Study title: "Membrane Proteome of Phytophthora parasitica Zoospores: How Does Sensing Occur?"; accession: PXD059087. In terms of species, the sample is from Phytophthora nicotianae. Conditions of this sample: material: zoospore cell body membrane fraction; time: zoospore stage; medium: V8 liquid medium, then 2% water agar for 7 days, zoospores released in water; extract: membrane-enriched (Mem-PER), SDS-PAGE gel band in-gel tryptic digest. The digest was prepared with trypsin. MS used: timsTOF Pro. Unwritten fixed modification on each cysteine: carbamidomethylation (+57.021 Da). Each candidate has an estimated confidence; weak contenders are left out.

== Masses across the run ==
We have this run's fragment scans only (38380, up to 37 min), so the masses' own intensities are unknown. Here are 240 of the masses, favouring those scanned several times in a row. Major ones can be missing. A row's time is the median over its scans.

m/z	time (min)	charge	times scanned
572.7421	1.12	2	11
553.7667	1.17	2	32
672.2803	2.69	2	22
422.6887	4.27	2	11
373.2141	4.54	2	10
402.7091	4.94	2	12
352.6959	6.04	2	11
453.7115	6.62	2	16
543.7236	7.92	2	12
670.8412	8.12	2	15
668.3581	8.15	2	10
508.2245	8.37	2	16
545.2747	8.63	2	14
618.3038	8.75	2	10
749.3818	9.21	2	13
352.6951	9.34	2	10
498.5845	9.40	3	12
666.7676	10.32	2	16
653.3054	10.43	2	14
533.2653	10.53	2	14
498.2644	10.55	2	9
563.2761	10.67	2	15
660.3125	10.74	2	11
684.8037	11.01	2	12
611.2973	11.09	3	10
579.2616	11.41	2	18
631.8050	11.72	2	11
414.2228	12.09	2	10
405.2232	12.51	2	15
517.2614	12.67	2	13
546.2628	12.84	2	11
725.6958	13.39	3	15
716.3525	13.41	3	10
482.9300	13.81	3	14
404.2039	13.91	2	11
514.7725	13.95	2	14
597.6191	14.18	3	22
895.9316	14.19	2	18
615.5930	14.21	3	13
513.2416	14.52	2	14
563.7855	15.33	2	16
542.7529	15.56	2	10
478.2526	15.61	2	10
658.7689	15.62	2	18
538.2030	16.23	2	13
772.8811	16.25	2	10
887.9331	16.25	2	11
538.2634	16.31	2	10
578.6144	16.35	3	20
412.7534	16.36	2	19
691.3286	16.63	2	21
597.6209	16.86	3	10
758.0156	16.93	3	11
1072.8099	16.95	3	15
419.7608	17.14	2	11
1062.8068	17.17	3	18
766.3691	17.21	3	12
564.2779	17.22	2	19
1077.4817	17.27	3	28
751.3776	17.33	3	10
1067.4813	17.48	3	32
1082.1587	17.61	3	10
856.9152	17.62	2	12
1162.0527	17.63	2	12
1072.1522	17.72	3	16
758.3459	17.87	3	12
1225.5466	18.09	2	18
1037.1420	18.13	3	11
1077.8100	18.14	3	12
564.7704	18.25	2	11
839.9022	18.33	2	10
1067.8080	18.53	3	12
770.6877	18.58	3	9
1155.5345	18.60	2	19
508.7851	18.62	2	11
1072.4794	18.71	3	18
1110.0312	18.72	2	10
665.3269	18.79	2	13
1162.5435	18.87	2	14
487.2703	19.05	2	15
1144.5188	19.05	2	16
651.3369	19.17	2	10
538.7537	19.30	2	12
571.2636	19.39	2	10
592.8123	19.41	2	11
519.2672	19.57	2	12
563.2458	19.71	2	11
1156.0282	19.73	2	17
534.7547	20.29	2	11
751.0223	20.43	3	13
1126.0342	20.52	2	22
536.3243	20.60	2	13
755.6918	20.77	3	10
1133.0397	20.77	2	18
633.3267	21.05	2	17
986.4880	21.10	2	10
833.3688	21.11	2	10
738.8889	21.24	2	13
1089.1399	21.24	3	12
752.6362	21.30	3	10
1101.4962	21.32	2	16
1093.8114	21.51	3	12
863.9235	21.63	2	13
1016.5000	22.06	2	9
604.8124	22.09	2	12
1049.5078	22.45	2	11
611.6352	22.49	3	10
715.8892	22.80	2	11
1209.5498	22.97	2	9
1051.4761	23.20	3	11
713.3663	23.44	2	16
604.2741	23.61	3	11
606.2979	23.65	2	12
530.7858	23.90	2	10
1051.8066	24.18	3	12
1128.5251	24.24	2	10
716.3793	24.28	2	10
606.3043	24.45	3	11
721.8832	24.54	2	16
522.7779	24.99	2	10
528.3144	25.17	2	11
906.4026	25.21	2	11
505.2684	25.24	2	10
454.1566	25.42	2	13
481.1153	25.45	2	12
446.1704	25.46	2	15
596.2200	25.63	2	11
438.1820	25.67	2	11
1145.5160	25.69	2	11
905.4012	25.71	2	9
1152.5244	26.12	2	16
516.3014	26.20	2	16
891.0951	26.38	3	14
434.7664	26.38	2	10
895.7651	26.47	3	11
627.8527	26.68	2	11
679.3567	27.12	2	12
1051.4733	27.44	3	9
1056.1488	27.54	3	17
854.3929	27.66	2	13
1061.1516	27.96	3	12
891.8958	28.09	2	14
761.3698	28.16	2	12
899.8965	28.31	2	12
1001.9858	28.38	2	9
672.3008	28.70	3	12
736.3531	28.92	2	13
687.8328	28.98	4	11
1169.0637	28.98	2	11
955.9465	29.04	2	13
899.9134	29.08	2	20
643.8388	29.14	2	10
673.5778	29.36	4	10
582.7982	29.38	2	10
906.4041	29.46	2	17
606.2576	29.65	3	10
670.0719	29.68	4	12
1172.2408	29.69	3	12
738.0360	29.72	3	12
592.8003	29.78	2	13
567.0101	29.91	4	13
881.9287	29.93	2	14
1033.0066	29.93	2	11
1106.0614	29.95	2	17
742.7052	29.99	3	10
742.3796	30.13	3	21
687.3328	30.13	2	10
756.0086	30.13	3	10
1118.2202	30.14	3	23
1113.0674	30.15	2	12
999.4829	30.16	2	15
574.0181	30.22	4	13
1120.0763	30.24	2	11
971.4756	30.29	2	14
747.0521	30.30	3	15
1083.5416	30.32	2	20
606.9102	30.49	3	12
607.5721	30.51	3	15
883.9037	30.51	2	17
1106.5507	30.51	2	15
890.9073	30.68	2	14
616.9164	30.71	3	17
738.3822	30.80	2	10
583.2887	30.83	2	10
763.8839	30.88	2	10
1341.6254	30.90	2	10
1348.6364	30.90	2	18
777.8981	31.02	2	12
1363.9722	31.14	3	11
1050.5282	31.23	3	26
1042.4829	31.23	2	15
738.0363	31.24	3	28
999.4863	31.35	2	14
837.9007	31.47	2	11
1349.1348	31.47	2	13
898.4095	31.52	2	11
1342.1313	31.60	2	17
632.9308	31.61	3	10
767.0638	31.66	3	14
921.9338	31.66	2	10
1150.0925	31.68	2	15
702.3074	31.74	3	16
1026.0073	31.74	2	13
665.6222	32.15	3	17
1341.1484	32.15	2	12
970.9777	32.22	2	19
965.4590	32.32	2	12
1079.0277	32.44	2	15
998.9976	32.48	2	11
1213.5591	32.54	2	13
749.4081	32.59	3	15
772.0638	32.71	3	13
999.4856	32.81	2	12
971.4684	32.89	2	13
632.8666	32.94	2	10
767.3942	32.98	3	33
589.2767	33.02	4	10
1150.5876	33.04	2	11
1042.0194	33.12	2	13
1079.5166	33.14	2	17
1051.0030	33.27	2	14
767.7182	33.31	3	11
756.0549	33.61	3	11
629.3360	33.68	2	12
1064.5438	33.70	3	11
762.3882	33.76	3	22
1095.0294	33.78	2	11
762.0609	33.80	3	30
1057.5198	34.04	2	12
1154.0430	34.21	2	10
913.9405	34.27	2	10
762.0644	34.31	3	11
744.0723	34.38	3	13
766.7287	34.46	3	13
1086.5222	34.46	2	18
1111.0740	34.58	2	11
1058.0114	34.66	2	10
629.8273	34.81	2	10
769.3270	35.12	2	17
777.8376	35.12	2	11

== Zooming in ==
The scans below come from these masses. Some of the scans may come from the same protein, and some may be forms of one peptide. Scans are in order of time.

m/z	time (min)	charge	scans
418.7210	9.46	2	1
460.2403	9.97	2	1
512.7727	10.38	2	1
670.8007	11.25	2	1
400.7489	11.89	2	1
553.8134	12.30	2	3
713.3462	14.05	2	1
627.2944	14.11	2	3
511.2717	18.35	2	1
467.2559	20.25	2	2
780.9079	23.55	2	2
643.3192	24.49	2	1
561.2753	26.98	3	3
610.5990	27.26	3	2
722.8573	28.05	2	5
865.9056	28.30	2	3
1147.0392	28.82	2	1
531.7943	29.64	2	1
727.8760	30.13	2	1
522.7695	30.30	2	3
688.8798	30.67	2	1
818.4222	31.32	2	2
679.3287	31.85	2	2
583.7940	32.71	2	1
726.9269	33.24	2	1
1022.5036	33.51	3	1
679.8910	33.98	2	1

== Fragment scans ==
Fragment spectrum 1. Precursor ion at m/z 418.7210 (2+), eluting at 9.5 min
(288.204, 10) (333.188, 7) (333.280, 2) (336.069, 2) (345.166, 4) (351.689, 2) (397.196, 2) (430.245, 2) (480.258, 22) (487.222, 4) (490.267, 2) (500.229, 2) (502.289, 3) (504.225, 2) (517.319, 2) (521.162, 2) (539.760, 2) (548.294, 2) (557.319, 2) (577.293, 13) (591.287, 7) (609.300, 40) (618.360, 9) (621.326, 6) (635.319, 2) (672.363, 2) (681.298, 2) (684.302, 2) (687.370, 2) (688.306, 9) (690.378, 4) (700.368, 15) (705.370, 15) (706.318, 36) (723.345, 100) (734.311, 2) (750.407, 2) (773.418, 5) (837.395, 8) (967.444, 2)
Peak identities:
m/z 333.188: y3+ +ASR
m/z 480.258: y4+ +F
m/z 609.300: y5+ +E
m/z 723.345: y6+ +N
m/z 591.287: y5-H2O+
m/z 706.318: y6-NH3+
m/z 487.222: b4-NH3+
Interpretation: INEFASR - 0.80

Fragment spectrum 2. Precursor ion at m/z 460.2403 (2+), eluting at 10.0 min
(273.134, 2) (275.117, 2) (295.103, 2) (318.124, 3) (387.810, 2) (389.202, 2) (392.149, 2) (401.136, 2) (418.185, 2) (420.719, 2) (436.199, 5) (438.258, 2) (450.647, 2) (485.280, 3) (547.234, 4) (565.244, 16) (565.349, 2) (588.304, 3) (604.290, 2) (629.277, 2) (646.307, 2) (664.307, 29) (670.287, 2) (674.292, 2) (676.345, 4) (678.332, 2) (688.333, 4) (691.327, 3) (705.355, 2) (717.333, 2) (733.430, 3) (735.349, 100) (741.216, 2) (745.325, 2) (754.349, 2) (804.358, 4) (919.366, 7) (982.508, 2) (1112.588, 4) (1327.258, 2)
Peak identities:
m/z 436.199: y3+ +TCR
m/z 565.244: y4+ +E
m/z 664.307: y5+ +V
m/z 735.349: y6+ +A
m/z 318.124: y2-NH3+
m/z 418.185: y3-H2O+
m/z 547.234: y4-H2O+
m/z 646.307: y5-H2O+
m/z 717.333: y6-H2O+
Interpretation: AIAVETCR - 0.95

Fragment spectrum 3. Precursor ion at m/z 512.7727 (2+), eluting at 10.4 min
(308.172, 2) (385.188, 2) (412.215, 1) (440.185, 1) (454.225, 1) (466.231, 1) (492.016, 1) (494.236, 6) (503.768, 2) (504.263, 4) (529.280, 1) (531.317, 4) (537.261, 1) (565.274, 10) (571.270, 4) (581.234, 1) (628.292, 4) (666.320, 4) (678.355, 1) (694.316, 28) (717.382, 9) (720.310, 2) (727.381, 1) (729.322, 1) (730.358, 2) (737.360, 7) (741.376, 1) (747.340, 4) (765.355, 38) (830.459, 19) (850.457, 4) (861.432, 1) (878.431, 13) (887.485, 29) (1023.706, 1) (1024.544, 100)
Peak identities:
m/z 531.317: y5+
m/z 717.382: y7+ +GE
m/z 830.459: y8+ +L
m/z 887.485: y9+ +G
m/z 308.172: b3+ +HGL
m/z 494.236: b5+ +GE
m/z 565.274: b6+ +A
m/z 694.316: b7+ +E
m/z 765.355: b8+ +A
m/z 878.431: b9+ +L
m/z 747.340: b8-H2O+
m/z 666.320: a7+
m/z 737.360: a8+
m/z 503.768: parent-H2O++
m/z 504.263: parent-NH3++
m/z 1024.544: parent+
Interpretation: HGLGEAEALK - 0.99

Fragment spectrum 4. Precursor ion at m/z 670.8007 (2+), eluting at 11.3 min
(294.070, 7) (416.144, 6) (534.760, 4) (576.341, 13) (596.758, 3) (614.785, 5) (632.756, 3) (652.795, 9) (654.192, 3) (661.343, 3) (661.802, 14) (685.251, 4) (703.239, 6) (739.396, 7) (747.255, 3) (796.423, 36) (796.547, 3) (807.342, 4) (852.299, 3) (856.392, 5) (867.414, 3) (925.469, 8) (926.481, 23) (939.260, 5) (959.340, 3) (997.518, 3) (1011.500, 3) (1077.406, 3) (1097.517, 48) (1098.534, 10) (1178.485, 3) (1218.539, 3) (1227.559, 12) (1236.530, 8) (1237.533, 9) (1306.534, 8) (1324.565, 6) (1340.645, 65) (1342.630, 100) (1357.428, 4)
Peak identities:
m/z 576.341: y6+
m/z 739.396: y7+ +Y
m/z 796.423: y8+ +G
m/z 925.469: y9+ +E
m/z 1097.517: y11+ +GD
m/z 416.144: b4+
m/z 852.299: b8+
m/z 747.255: b7-H2O+
m/z 1077.406: b11-H2O+
m/z 661.802: parent-H2O++
Interpretation: NEGDEGYSGSVVK - 0.99

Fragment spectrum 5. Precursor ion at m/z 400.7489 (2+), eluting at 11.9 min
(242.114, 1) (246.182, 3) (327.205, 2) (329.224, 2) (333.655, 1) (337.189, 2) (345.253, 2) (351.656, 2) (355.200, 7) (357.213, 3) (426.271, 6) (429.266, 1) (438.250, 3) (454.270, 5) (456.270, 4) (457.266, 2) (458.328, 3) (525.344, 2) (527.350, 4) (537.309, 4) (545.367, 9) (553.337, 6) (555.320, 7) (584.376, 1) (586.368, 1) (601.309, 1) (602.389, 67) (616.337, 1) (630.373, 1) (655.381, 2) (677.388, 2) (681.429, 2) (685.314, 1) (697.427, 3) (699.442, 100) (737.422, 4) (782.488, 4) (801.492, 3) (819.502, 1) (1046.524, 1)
Peak identities:
m/z 246.182: y2+ +VK
m/z 345.253: y3+ +V
m/z 545.367: y5+ +SL
m/z 602.389: y6+ +G
m/z 699.442: y7+ +P
m/z 555.320: b6+
m/z 584.376: y6-H2O+
m/z 681.429: y7-H2O+
m/z 537.309: b6-H2O+
m/z 242.114: int. PGS
m/z 355.200: int. PGSL
m/z 357.213: int. GSLV
m/z 454.270: int. PGSLV
m/z 553.337: int. PGSLVV
Interpretation: TPGSLVVK - 0.98

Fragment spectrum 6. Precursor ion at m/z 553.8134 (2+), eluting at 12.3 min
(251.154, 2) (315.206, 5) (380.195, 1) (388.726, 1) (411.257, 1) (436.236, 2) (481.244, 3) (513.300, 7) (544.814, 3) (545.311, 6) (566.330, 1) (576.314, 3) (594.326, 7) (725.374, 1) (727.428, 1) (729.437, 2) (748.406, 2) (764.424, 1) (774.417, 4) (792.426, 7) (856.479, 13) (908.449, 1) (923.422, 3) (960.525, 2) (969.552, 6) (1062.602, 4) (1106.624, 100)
Peak identities:
m/z 315.206: y3+ +PAK
m/z 513.300: y5+ +PT
m/z 727.428: y7+ +TL
m/z 856.479: y8+ +E
m/z 969.552: y9+ +L
m/z 251.154: b2+ +HL
m/z 380.195: b3+ +E
m/z 481.244: b4+ +T
m/z 594.326: b5+ +L
m/z 792.426: b7+ +PT
m/z 960.525: b9+ +PA
m/z 576.314: b5-H2O+
m/z 774.417: b7-H2O+
m/z 436.236: b8-H2O++
m/z 566.330: a5+
m/z 544.814: parent-H2O++
m/z 545.311: parent-NH3++
m/z 1106.624: parent+
Interpretation: HLETLPTPAK - 0.99

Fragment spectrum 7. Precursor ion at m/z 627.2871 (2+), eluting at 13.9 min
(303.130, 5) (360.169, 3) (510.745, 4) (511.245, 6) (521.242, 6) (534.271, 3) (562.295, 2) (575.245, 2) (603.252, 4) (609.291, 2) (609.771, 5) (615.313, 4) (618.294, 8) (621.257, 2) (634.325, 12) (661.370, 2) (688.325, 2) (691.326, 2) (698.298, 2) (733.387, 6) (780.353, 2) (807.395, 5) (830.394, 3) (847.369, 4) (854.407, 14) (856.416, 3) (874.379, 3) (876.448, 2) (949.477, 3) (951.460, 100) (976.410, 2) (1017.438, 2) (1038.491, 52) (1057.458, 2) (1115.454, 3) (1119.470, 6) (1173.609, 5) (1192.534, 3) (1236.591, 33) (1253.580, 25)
Peak identities:
m/z 521.242: y4+
m/z 634.325: y5+ +I
m/z 854.407: y7+ +GY
m/z 951.460: y8+ +P
m/z 1038.491: y9+ +S
m/z 303.130: b3+ +TNS
m/z 780.353: y6-NH3+
m/z 510.745: y9-H2O++
m/z 847.369: b8-NH3+
m/z 976.410: b9-NH3+
m/z 618.294: parent-H2O++
m/z 1253.580: parent+
Interpretation: TNSPGYIMENK - 0.75

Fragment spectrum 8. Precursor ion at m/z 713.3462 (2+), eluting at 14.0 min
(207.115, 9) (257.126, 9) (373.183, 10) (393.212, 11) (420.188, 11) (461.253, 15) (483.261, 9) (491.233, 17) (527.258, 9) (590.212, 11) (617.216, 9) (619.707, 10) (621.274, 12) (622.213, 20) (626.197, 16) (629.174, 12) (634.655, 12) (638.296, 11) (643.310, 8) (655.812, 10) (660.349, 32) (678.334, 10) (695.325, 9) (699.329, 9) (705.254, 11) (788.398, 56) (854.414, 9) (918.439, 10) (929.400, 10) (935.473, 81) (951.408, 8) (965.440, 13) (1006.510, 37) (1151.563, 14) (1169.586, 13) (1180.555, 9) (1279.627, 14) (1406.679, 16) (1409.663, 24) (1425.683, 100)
Peak identities:
m/z 461.253: y4+
m/z 660.349: y6+ +QA
m/z 788.398: y7+ +Q
m/z 935.473: y8+ +F
m/z 1006.510: y9+ +A
m/z 1169.586: y10+ +Y
m/z 257.126: b3+ +AGQ
m/z 420.188: b4+ +Y
m/z 491.233: b5+ +A
m/z 638.296: b6+ +F
m/z 965.440: b9+ +QQA
m/z 373.183: y3-NH3+
m/z 643.310: y6-NH3+
m/z 918.439: y8-NH3+
m/z 1151.563: y10-H2O+
m/z 1279.627: y11-H2O+
m/z 621.274: b6-NH3+
Interpretation: AGQYAFQQAANTR - 0.99

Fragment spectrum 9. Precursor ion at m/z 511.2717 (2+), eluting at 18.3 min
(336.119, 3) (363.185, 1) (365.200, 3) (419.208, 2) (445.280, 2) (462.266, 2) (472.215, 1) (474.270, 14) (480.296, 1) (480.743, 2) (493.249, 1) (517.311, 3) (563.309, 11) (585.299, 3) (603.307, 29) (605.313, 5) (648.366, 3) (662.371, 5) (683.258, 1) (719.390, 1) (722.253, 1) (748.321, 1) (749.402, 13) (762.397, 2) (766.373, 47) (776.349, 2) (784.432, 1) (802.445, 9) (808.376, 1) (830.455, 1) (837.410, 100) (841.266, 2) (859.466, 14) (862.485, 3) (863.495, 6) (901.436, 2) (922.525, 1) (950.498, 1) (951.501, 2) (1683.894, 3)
Peak identities:
m/z 474.270: y4+
m/z 603.307: y5+ +E
m/z 766.373: y6+ +Y
m/z 837.410: y7+ +A
m/z 419.208: y7++
m/z 950.498: y8+ +L
m/z 585.299: y5-H2O+
Interpretation: ALAYEGLER - 0.99
Probable co-eluting peptide: TGLSVLSSEK (2+, m/z 510.78): y3+ 363.185, y6+ 662.371, y7+ 749.402, y8+ 862.485

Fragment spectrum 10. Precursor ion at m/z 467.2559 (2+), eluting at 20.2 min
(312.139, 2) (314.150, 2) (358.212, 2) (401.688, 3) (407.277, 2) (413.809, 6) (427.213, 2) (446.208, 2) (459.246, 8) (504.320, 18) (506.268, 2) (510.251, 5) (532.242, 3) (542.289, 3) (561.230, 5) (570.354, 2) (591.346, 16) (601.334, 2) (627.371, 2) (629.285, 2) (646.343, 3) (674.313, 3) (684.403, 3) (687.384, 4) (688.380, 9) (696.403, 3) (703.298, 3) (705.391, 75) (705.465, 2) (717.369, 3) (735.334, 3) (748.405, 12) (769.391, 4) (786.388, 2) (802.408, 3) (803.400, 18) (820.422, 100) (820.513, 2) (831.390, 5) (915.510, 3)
Peak identities:
m/z 504.320: y4+
m/z 591.346: y5+ +S
m/z 705.391: y6+ +N
m/z 820.422: y7+ +D
m/z 674.313: b6+
m/z 687.384: y6-H2O+
m/z 688.380: y6-NH3+
m/z 802.408: y7-H2O+
m/z 803.400: y7-NH3+
m/z 769.391: b7-H2O+
m/z 358.212: int. PFL
Interpretation: LDNSPFLK - 0.99

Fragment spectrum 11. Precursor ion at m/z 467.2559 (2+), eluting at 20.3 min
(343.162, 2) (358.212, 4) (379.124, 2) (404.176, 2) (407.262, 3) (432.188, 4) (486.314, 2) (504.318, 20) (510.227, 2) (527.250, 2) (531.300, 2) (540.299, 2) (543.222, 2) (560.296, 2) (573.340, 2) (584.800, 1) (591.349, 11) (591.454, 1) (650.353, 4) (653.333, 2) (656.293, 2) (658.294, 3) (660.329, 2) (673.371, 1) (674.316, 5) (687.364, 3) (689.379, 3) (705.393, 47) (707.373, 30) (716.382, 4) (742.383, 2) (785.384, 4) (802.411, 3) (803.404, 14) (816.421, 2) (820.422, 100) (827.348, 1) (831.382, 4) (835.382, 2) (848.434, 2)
Same precursor as scan 10 and at about the same time. The peaks in common include that scan's b6+, y4+, y5+, y6+ and y7+.
Peak identities:
m/z 407.262: y3+ +FLK
m/z 504.318: y4+ +P
m/z 591.349: y5+ +S
m/z 705.393: y6+ +N
m/z 820.422: y7+ +D
m/z 343.162: b3+ +LDN
m/z 527.250: b5+ +SP
m/z 674.316: b6+ +F
m/z 573.340: y5-H2O+
m/z 802.411: y7-H2O+
m/z 358.212: int. PFL
Interpretation: LDNSPFLK - 0.99

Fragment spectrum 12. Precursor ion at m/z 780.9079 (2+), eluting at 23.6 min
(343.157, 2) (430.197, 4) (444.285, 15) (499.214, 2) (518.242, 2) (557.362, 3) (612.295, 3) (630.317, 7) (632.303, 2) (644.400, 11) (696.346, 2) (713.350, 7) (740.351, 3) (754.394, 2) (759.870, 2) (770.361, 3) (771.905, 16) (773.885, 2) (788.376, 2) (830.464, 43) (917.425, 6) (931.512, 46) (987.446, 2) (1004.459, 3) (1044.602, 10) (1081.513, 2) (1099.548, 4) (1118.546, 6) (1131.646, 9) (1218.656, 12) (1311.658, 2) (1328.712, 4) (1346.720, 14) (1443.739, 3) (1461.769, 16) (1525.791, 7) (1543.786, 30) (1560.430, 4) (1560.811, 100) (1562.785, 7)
Peak identities:
m/z 444.285: y4+
m/z 557.362: y5+ +L
m/z 644.400: y6+ +S
m/z 830.464: y8+ +GE
m/z 931.512: y9+ +T
m/z 1044.602: y10+ +L
m/z 1131.646: y11+ +S
m/z 1218.656: y12+ +S
m/z 1346.720: y13+ +Q
m/z 1461.769: y14+ +D
m/z 343.157: b3+ +VDQ
m/z 430.197: b4+ +S
m/z 630.317: b6+ +SL
m/z 788.376: b8+ +TG
m/z 917.425: b9+ +E
m/z 1004.459: b10+ +S
m/z 1328.712: y13-H2O+
m/z 1443.739: y14-H2O+
m/z 499.214: b5-H2O+
m/z 612.295: b6-H2O+
m/z 713.350: b7-H2O+
m/z 770.361: b8-H2O+
m/z 987.446: b10-NH3+
m/z 1099.548: b11-H2O+
m/z 771.905: parent-H2O++
m/z 1560.811: parent+
Interpretation: VDQSSLTGESLPVTK - 0.99

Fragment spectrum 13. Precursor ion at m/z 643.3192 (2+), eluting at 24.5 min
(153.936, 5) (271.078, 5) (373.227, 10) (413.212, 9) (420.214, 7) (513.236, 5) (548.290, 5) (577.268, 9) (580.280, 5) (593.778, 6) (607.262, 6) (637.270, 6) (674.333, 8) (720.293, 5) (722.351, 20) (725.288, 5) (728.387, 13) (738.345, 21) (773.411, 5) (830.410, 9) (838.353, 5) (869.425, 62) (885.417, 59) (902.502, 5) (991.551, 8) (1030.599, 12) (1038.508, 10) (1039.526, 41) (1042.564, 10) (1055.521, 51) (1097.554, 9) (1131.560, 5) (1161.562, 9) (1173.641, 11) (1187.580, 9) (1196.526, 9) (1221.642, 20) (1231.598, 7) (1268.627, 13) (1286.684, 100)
Peak identities:
m/z 580.280: y6+
m/z 738.345: y8+ +SA
m/z 885.417: y9+ +F
m/z 1055.521: y11+ +GI
m/z 593.778: y12++ +M
m/z 548.290: b5+
Interpretation: VMGIFSAGM[Oxidation]GATK - 0.75

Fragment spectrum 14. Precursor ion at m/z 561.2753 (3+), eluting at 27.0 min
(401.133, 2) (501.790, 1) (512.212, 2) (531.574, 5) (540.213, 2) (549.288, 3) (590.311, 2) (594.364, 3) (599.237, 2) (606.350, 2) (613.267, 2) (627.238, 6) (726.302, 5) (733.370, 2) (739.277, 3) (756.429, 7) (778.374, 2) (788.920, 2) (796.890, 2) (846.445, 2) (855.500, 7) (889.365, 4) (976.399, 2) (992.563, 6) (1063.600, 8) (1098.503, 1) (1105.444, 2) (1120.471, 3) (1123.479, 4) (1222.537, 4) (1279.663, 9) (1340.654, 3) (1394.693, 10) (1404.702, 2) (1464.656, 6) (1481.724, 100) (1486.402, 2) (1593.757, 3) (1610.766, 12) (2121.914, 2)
Peak identities:
m/z 756.429: y6+
m/z 855.500: y7+ +V
m/z 992.563: y8+ +H
m/z 1063.600: y9+ +A
m/z 1279.663: y11+ +TD
m/z 1394.693: y12+ +D
m/z 1481.724: y13+ +S
m/z 1610.766: y14+ +E
m/z 1593.757: y14-NH3+
m/z 796.890: y14-H2O++
Interpretation: AESDTDAHVYSFVLK - 0.99

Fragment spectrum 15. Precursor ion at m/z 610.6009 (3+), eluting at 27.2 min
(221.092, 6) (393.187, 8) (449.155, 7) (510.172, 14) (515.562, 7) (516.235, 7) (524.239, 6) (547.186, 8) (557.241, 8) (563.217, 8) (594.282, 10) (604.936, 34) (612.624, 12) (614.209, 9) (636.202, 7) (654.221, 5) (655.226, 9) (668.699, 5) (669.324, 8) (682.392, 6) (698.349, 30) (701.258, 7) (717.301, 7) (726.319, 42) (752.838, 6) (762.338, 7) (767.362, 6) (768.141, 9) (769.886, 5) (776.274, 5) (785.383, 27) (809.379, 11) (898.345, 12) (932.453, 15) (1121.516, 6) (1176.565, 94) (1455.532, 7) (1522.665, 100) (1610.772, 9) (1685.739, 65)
Peak identities:
m/z 698.349: y6+
m/z 785.383: y7+ +S
m/z 932.453: y8+ +F
m/z 1176.565: y10+ +PF
m/z 726.319: y12++ +DC
m/z 1522.665: y13+ +A
m/z 1685.739: y14+ +Y
m/z 654.221: b6+
m/z 898.345: b8+ +PF
m/z 767.362: y7-H2O+
m/z 752.838: y13-H2O++
m/z 636.202: b6-H2O+
Interpretation: GSYADCPFFSDDLHAK - 0.90

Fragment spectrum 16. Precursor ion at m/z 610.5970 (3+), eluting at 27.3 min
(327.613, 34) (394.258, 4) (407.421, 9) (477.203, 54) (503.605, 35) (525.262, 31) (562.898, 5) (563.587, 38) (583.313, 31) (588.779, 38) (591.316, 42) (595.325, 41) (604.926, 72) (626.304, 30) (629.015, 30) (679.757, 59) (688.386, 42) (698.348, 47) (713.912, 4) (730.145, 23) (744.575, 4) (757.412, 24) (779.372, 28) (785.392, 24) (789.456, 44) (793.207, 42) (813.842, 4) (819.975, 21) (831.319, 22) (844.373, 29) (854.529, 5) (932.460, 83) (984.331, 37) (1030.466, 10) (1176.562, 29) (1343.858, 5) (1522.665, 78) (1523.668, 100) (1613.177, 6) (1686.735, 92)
Same precursor as scan 15 and at about the same time. Recurring here: scan 15's y6+, y7+, y8+, y10+ and y13+.
Peak identities:
m/z 583.313: y5+
m/z 698.348: y6+ +D
m/z 785.392: y7+ +S
m/z 932.460: y8+ +F
m/z 1176.562: y10+ +PF
m/z 588.779: y10++
m/z 1522.665: y13+ +ADC
m/z 604.926: parent-NH3+++
m/z 1523.668: y13+ isotope
Interpretation: GSYADCPFFSDDLHAK - 0.90

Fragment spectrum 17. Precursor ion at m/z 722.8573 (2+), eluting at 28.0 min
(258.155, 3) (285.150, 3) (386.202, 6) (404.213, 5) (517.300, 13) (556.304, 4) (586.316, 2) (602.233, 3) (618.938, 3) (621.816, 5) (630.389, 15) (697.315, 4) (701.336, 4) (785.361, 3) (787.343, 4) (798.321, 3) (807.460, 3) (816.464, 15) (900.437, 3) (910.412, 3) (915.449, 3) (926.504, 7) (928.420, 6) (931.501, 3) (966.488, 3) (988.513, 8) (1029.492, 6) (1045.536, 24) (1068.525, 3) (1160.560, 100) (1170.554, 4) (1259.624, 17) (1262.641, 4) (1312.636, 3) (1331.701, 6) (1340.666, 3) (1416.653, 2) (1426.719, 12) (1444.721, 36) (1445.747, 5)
Peak identities:
m/z 404.213: y3+ +QEK
m/z 517.300: y4+ +I
m/z 630.389: y5+ +I
m/z 816.464: y6+ +W
m/z 931.501: y7+ +D
m/z 988.513: y8+ +G
m/z 1045.536: y9+ +G
m/z 1160.560: y10+ +D
m/z 1259.624: y11+ +V
m/z 928.420: b9+
m/z 386.202: y3-H2O+
m/z 910.412: b9-H2O+
m/z 1444.721: parent+
Interpretation: NAVDGGDWIIQEK - 0.99

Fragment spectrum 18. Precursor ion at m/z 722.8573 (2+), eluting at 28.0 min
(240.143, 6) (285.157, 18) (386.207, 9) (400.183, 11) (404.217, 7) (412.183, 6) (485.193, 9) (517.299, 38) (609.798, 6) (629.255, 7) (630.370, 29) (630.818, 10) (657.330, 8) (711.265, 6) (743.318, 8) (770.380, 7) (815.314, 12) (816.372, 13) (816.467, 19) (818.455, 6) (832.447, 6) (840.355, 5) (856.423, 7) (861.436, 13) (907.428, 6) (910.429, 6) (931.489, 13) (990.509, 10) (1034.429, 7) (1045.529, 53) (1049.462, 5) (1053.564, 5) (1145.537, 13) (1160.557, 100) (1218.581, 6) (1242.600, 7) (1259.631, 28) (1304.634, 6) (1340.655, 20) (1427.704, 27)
Same precursor as scan 17 and at about the same time. Shared peaks include that scan's y3+, y4+, y6+, y7+, y9+, y10+ and y11+.
Peak identities:
m/z 404.217: y3+ +QEK
m/z 517.299: y4+ +I
m/z 816.467: y6+ +WI
m/z 931.489: y7+ +D
m/z 1045.529: y9+ +GG
m/z 1160.557: y10+ +D
m/z 1259.631: y11+ +V
m/z 285.157: b3+ +NAV
m/z 400.183: b4+ +D
m/z 629.255: b7+ +GGD
m/z 386.207: y3-H2O+
m/z 1242.600: y11-NH3+
m/z 657.330: y12-NH3++
Interpretation: NAVDGGDWIIQEK - 0.99

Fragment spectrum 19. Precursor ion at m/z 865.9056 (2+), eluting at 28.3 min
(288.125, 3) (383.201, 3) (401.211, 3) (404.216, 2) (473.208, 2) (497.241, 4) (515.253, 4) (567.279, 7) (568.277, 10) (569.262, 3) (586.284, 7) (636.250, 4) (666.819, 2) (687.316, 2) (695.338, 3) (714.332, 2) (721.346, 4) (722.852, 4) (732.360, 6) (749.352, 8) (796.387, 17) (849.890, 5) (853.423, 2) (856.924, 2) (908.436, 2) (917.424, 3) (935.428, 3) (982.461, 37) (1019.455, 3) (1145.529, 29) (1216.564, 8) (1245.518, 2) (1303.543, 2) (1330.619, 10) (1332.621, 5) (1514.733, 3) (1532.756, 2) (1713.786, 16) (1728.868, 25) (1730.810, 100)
Peak identities:
m/z 404.216: y3+ +QEK
m/z 567.279: y4+ +Y
m/z 695.338: y5+ +Q
m/z 796.387: y6+ +T
m/z 982.461: y7+ +W
m/z 1145.529: y8+ +Y
m/z 1216.564: y9+ +A
m/z 1330.619: y10+ +N
m/z 1514.733: y12+ +AI
m/z 515.253: b5+
m/z 586.284: b6+ +A
m/z 749.352: b7+ +Y
m/z 935.428: b8+ +W
m/z 497.241: b5-H2O+
m/z 568.277: b6-H2O+
m/z 569.262: b6-NH3+
m/z 917.424: b8-H2O+
m/z 1019.455: b9-NH3+
m/z 1730.810: parent+
Interpretation: ESAINAYWTQYQEK - 0.99

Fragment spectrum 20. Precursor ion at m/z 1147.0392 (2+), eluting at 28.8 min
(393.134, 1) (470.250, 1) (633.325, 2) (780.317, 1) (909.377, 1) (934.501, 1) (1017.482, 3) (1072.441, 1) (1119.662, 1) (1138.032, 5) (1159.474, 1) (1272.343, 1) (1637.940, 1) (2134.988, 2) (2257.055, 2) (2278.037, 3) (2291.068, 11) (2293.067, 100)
Peak identities: -
Interpretation: not identified

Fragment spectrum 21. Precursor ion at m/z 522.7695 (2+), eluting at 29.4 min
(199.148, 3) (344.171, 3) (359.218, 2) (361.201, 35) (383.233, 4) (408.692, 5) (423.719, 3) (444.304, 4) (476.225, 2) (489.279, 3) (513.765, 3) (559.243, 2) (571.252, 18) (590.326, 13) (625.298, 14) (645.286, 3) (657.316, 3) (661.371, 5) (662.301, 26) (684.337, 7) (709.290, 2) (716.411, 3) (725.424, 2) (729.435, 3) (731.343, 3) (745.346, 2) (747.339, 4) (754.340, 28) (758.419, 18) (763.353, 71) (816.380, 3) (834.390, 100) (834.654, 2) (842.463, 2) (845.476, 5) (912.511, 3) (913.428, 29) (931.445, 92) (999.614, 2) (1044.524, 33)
Peak identities:
m/z 361.201: y2+ +WR
m/z 476.225: y3+ +D
m/z 662.301: y4+ +W
m/z 763.353: y5+ +T
m/z 834.390: y6+ +A
m/z 931.445: y7+ +P
m/z 383.233: b4+
m/z 684.337: b6+ +WD
m/z 344.171: y2-NH3+
m/z 645.286: y4-NH3+
m/z 745.346: y5-H2O+
m/z 816.380: y6-H2O+
m/z 408.692: y6-H2O++
m/z 913.428: y7-H2O+
m/z 513.765: parent-H2O++
m/z 1044.524: parent+
m/z 571.252: int. PATWD
Interpretation: LPATWDWR - 0.99

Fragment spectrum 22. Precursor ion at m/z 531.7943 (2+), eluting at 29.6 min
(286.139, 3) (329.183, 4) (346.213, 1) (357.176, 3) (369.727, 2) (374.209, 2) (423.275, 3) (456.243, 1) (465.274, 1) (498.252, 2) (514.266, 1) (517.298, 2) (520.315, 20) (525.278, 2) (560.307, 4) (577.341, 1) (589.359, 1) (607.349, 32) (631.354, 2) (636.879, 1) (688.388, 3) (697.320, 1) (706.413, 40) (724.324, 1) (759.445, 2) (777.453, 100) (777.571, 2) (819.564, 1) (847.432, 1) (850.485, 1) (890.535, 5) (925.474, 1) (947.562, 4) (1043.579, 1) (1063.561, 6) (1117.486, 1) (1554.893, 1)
Peak identities:
m/z 520.315: y4+
m/z 607.349: y5+ +S
m/z 706.413: y6+ +V
m/z 777.453: y7+ +A
m/z 890.535: y8+ +I
m/z 947.562: y9+ +G
m/z 286.139: b3+ +N[Deamidated]GI
m/z 357.176: b4+ +A
m/z 456.243: b5+ +V
m/z 759.445: y7-H2O+
m/z 465.274: y9-H2O++
m/z 329.183: a4+
m/z 374.209: int. PYL
Interpretation: N[Deamidated]GIAVSPYLK - 0.99

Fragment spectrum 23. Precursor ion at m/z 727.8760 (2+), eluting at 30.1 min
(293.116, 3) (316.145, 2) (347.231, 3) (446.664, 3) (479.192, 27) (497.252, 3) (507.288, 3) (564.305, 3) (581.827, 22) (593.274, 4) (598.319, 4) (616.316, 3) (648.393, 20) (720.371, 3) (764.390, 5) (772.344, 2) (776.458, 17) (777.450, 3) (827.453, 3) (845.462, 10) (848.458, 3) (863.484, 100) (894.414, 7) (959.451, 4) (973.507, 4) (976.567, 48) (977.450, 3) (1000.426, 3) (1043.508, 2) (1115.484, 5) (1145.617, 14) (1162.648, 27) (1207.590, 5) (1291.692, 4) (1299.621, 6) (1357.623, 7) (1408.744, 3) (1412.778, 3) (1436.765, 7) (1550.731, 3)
Peak identities:
m/z 347.231: y3+ +VTK
m/z 648.393: y6+ +STL
m/z 776.458: y7+ +Q
m/z 863.484: y8+ +S
m/z 976.567: y9+ +L
m/z 1162.648: y10+ +W
m/z 581.827: y10++
m/z 1291.692: y11+ +E
m/z 293.116: b2+ +YE
m/z 479.192: b3+ +W
m/z 1207.590: b10+
m/z 1145.617: y10-NH3+
Interpretation: YEWLSQSTLVTK - 0.99

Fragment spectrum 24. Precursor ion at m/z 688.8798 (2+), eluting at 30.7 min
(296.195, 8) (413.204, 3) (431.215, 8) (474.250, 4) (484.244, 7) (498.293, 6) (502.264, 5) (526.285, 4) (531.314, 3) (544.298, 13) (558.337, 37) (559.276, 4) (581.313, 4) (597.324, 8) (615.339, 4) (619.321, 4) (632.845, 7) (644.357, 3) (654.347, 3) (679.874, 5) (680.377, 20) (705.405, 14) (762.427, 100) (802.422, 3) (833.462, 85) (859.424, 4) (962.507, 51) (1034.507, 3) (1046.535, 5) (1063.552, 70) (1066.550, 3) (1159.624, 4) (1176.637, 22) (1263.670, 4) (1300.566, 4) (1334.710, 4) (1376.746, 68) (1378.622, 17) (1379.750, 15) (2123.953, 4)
Peak identities:
m/z 558.337: y5+
m/z 705.405: y6+ +F
m/z 762.427: y7+ +G
m/z 833.462: y8+ +A
m/z 962.507: y9+ +E
m/z 1063.552: y10+ +T
m/z 1176.637: y11+ +I
m/z 1263.670: y12+ +S
m/z 544.298: b5+
m/z 615.339: b6+ +A
m/z 1046.535: y10-NH3+
m/z 296.195: b3-H2O+
m/z 526.285: b5-H2O+
m/z 597.324: b6-H2O+
m/z 654.347: b7-H2O+
m/z 679.874: parent-H2O++
m/z 1376.746: parent+
m/z 431.215: int. SITE
Interpretation: LSITEAGFGQVVR - 0.99

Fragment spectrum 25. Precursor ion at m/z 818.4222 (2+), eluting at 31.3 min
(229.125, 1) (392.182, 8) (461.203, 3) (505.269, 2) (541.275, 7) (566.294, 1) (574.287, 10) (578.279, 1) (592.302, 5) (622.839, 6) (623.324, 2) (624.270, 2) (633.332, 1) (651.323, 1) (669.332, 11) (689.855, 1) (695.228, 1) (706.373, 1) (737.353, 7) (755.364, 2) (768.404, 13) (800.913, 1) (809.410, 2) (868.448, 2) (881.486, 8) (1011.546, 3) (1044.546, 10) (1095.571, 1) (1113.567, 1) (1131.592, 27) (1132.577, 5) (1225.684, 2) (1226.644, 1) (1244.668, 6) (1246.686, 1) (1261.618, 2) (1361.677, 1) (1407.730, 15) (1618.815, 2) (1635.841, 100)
Peak identities:
m/z 541.275: y4+
m/z 669.332: y5+ +Q
m/z 768.404: y6+ +V
m/z 881.486: y7+ +L
m/z 1044.546: y8+ +Y
m/z 1131.592: y9+ +S
m/z 566.294: y9++
m/z 1244.668: y10+ +L
m/z 622.839: y10++
m/z 1407.730: y11+ +Y
m/z 392.182: b3+ +DLY
m/z 505.269: b4+ +L
m/z 592.302: b5+ +S
m/z 755.364: b6+ +Y
m/z 868.448: b7+ +L
m/z 1095.571: b9+ +VQ
m/z 1361.677: b11+ +HE
m/z 651.323: y5-H2O+
m/z 1113.567: y9-H2O+
m/z 1226.644: y10-H2O+
m/z 574.287: b5-H2O+
m/z 737.353: b6-H2O+
m/z 809.410: parent-H2O++
m/z 1635.841: parent+
Interpretation: DLYLSYLVQHEQK - 0.99

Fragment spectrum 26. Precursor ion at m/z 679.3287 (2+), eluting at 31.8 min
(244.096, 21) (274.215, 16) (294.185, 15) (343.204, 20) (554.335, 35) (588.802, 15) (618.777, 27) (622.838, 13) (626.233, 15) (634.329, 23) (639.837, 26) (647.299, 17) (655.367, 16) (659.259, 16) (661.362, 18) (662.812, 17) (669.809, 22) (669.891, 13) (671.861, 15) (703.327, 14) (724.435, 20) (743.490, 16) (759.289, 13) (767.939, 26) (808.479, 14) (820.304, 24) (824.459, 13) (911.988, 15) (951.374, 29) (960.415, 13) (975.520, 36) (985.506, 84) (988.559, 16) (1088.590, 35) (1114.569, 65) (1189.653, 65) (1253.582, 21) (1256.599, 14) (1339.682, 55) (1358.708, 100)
Peak identities:
m/z 294.185: y2+ +FK
m/z 554.335: y4+ +FI
m/z 724.435: y6+ +GI
m/z 985.506: y9+ +GGM[Oxidation]
m/z 1114.569: y10+ +E
m/z 244.096: b2+ +NE
m/z 951.374: b9+
Interpretation: NEEGGM[Oxidation]GIFIFK - 0.85

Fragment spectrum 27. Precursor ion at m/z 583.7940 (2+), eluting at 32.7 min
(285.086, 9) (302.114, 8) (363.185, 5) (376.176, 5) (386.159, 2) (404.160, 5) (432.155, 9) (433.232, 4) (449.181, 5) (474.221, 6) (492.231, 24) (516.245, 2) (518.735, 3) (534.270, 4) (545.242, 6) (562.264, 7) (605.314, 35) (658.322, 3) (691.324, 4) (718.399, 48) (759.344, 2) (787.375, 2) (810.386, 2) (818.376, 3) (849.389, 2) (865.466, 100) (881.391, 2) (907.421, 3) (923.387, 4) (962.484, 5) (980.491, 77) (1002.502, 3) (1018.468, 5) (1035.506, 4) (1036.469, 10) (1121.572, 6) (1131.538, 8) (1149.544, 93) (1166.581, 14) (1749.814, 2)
Peak identities:
m/z 363.185: y3+ +SEK
m/z 492.231: y4+ +E
m/z 605.314: y5+ +I
m/z 718.399: y6+ +L
m/z 865.466: y7+ +F
m/z 433.232: y7++
m/z 980.491: y8+ +D
m/z 302.114: b2+ +WD
m/z 449.181: b3+ +F
m/z 562.264: b4+ +L
m/z 474.221: y4-H2O+
m/z 962.484: y8-H2O+
m/z 534.270: a4+
Interpretation: WDFLIESEK - 0.99

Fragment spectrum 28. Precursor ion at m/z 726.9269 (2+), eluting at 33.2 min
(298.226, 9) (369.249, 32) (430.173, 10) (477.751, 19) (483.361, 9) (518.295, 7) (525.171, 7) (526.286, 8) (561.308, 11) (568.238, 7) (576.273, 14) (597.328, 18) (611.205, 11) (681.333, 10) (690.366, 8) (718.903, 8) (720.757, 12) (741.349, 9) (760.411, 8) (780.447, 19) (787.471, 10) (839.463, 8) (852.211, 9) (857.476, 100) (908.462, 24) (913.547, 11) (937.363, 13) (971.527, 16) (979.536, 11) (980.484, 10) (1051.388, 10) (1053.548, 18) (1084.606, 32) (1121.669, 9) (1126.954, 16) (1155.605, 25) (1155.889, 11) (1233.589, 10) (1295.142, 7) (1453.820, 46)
Peak identities:
m/z 760.411: y7+
m/z 857.476: y8+ +P
m/z 971.527: y9+ +N
m/z 1084.606: y10+ +I
m/z 369.249: b4+
m/z 780.447: b8+
m/z 1121.669: b11+ +IDI
m/z 839.463: y8-H2O+
m/z 477.751: y9-NH3++
m/z 526.286: int. PSIDI
m/z 597.328: int. PSIDIA
Interpretation: ALLAINPSIDIANK - 0.90

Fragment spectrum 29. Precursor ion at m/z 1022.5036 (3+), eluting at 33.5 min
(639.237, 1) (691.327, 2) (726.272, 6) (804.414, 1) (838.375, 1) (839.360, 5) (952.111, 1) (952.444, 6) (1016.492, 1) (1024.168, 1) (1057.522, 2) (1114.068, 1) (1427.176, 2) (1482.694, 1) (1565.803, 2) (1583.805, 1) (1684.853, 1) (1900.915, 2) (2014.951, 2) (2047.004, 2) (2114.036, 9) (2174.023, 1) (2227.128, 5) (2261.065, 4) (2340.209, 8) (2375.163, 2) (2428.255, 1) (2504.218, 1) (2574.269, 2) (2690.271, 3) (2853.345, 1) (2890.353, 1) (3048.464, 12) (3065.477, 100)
Peak identities:
m/z 639.237: y5+
m/z 726.272: y6+ +S
m/z 839.360: y7+ +L
m/z 952.444: y8+ +I
m/z 1482.694: y13+
m/z 2047.004: y18+
m/z 2375.163: y21+ +ISQ
m/z 2504.218: y22+ +E
m/z 2690.271: y24+ +DA
m/z 2853.345: y25+ +Y
m/z 1427.176: y25++
m/z 691.327: b6+
m/z 804.414: b7+ +I
m/z 1583.805: b14+
m/z 1684.853: b15+ +T
m/z 1900.915: b17+ +DT
m/z 2014.951: b18+ +N
m/z 2114.036: b19+ +V
m/z 1057.522: b19++
m/z 2227.128: b20+ +I
m/z 1114.068: b20++
m/z 2340.209: b21+ +L
m/z 2574.269: b23+ +SM[Oxidation]
m/z 1565.803: b14-H2O+
m/z 1016.492: parent-H2O+++
m/z 3065.477: parent+
Interpretation: VLYDAEISQIHQSVTDTNVILSM[Oxidation]DN[Deamidated]SR - 0.75; or VLYDAEISQIHQSVTDTNVILSM[Oxidation]DNSR[Deamidated] - 0.15
The doubt is over which residue is modified.

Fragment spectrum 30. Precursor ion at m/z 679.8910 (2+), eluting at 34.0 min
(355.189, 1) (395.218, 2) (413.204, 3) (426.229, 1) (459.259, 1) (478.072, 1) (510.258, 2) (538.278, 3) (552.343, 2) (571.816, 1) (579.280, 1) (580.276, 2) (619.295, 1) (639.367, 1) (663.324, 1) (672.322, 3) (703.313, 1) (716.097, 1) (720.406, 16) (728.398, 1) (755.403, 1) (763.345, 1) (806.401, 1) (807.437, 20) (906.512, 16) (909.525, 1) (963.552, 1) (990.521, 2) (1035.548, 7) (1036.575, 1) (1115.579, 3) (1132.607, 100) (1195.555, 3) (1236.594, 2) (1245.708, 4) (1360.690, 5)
Peak identities:
m/z 510.258: y4+
m/z 720.406: y6+ +PL
m/z 807.437: y7+ +S
m/z 906.512: y8+ +V
m/z 1035.548: y9+ +E
m/z 1132.607: y10+ +P
m/z 1245.708: y11+ +L
m/z 552.343: b5+
m/z 639.367: b6+ +S
m/z 395.218: y7-H2O++
m/z 1115.579: y10-NH3+
m/z 413.204: int. PEVS
Interpretation: LLPEVSPLSTFR - 0.99

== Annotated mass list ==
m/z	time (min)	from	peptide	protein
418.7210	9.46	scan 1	INEFASR (uncertain)	PMA1b, if the peptide is right
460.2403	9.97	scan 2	AIAVETCR	PMA1b
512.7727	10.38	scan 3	HGLGEAEALK	Alpha-L-glutamate ligase-related protein ATP-grasp domain-containing protein (W2LLG0)
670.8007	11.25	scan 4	NEGDEGYSGSVVK	PMA1b
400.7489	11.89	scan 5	TPGSLVVK	Alpha-L-glutamate ligase-related protein ATP-grasp domain-containing protein (W2LLG0)
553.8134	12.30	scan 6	HLETLPTPAK	Alpha-L-glutamate ligase-related protein ATP-grasp domain-containing protein (W2LLG0)
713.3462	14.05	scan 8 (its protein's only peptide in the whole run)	AGQYAFQQAANTR	Golgi apparatus membrane protein TVP15 (W2KXS2) (rests on one peptide)
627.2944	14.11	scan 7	TNSPGYIMENK (uncertain)	Alpha-L-glutamate ligase-related protein ATP-grasp domain-containing protein (W2LLG0), if the peptide is right
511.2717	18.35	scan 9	ALAYEGLER	Hsp70-Hsp90 organising protein (W2GQV5)
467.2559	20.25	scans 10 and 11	LDNSPFLK	Alpha-L-glutamate ligase-related protein ATP-grasp domain-containing protein (W2LLG0)
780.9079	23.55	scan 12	VDQSSLTGESLPVTK	PMA1b
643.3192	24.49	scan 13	VMGIFSAGM[Oxidation]GATK (uncertain)	Alpha-L-glutamate ligase-related protein ATP-grasp domain-containing protein (W2LLG0), if the peptide is right
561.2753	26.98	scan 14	AESDTDAHVYSFVLK	Calreticulin (W2NYX4)
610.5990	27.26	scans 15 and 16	GSYADCPFFSDDLHAK	Alpha-L-glutamate ligase-related protein ATP-grasp domain-containing protein (W2LLG0)
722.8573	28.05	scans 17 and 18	NAVDGGDWIIQEK	Alpha-L-glutamate ligase-related protein ATP-grasp domain-containing protein (W2LLG0)
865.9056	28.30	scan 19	ESAINAYWTQYQEK	PMA1b
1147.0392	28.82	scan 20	unknown	-
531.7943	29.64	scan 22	N[Deamidated]GIAVSPYLK	Alpha-L-glutamate ligase-related protein ATP-grasp domain-containing protein (W2LLG0)
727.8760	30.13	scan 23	YEWLSQSTLVTK	Apoptosis-inducing factor B (A0A0W8CDD8)
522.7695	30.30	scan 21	LPATWDWR	Cathepsin cysteine protease (A0A0W8BVF0)
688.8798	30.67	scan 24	LSITEAGFGQVVR	Apoptosis-inducing factor B (A0A0W8CDD8)
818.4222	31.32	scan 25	DLYLSYLVQHEQK	Calreticulin (W2NYX4)
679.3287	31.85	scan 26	NEEGGM[Oxidation]GIFIFK	Alpha-L-glutamate ligase-related protein ATP-grasp domain-containing protein (W2LLG0)
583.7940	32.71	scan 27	WDFLIESEK	Alpha-L-glutamate ligase-related protein ATP-grasp domain-containing protein (W2LLG0)
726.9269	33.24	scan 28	ALLAINPSIDIANK	Hsp70-Hsp90 organising protein (W2GQV5)
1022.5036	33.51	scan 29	VLYDAEISQIHQSVTDTNVILSM[Oxidation]DN[Deamidated]SR (site uncertain)	-
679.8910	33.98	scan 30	LLPEVSPLSTFR	Alpha-L-glutamate ligase-related protein ATP-grasp domain-containing protein (W2LLG0)

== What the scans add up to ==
- Scans 2, 4, 12 and 19: 4 peptides of Plasma membrane ATPase (PMA1b, Q0Q5F2). These scans cover residues 185-212, 531-538 and 806-819 of its 1068 residues. Scan 1 may belong here too.
- Scans 3, 5, 6, 10, 11, 15, 16, 17, 18, 22, 26, 27 and 30: 10 peptides of Alpha-L-glutamate ligase-related protein ATP-grasp domain-containing protein (AM587_10017425, W2LLG0). These scans cover residues 31-46, 177-203, 206-238, 240-251, 258-267 and 414-423 of its 426 residues. Scans 7 and 13 may belong here too.
- Scans 9 and 28: 2 peptides of Hsp70-Hsp90 organising protein (AM588_10003564, W2GQV5). These scans cover residues 216-224 and 234-247 of its 263 residues.
- Scans 14 and 25: 2 peptides of Calreticulin (L914_03339, W2NYX4). These scans cover residues 125-137 and 202-216 of its 458 residues.
- Scans 23 and 24: 2 peptides of Apoptosis-inducing factor B (AM588_10000344, A0A0W8CDD8). These scans cover residues 57-68 and 120-132 of its 154 residues.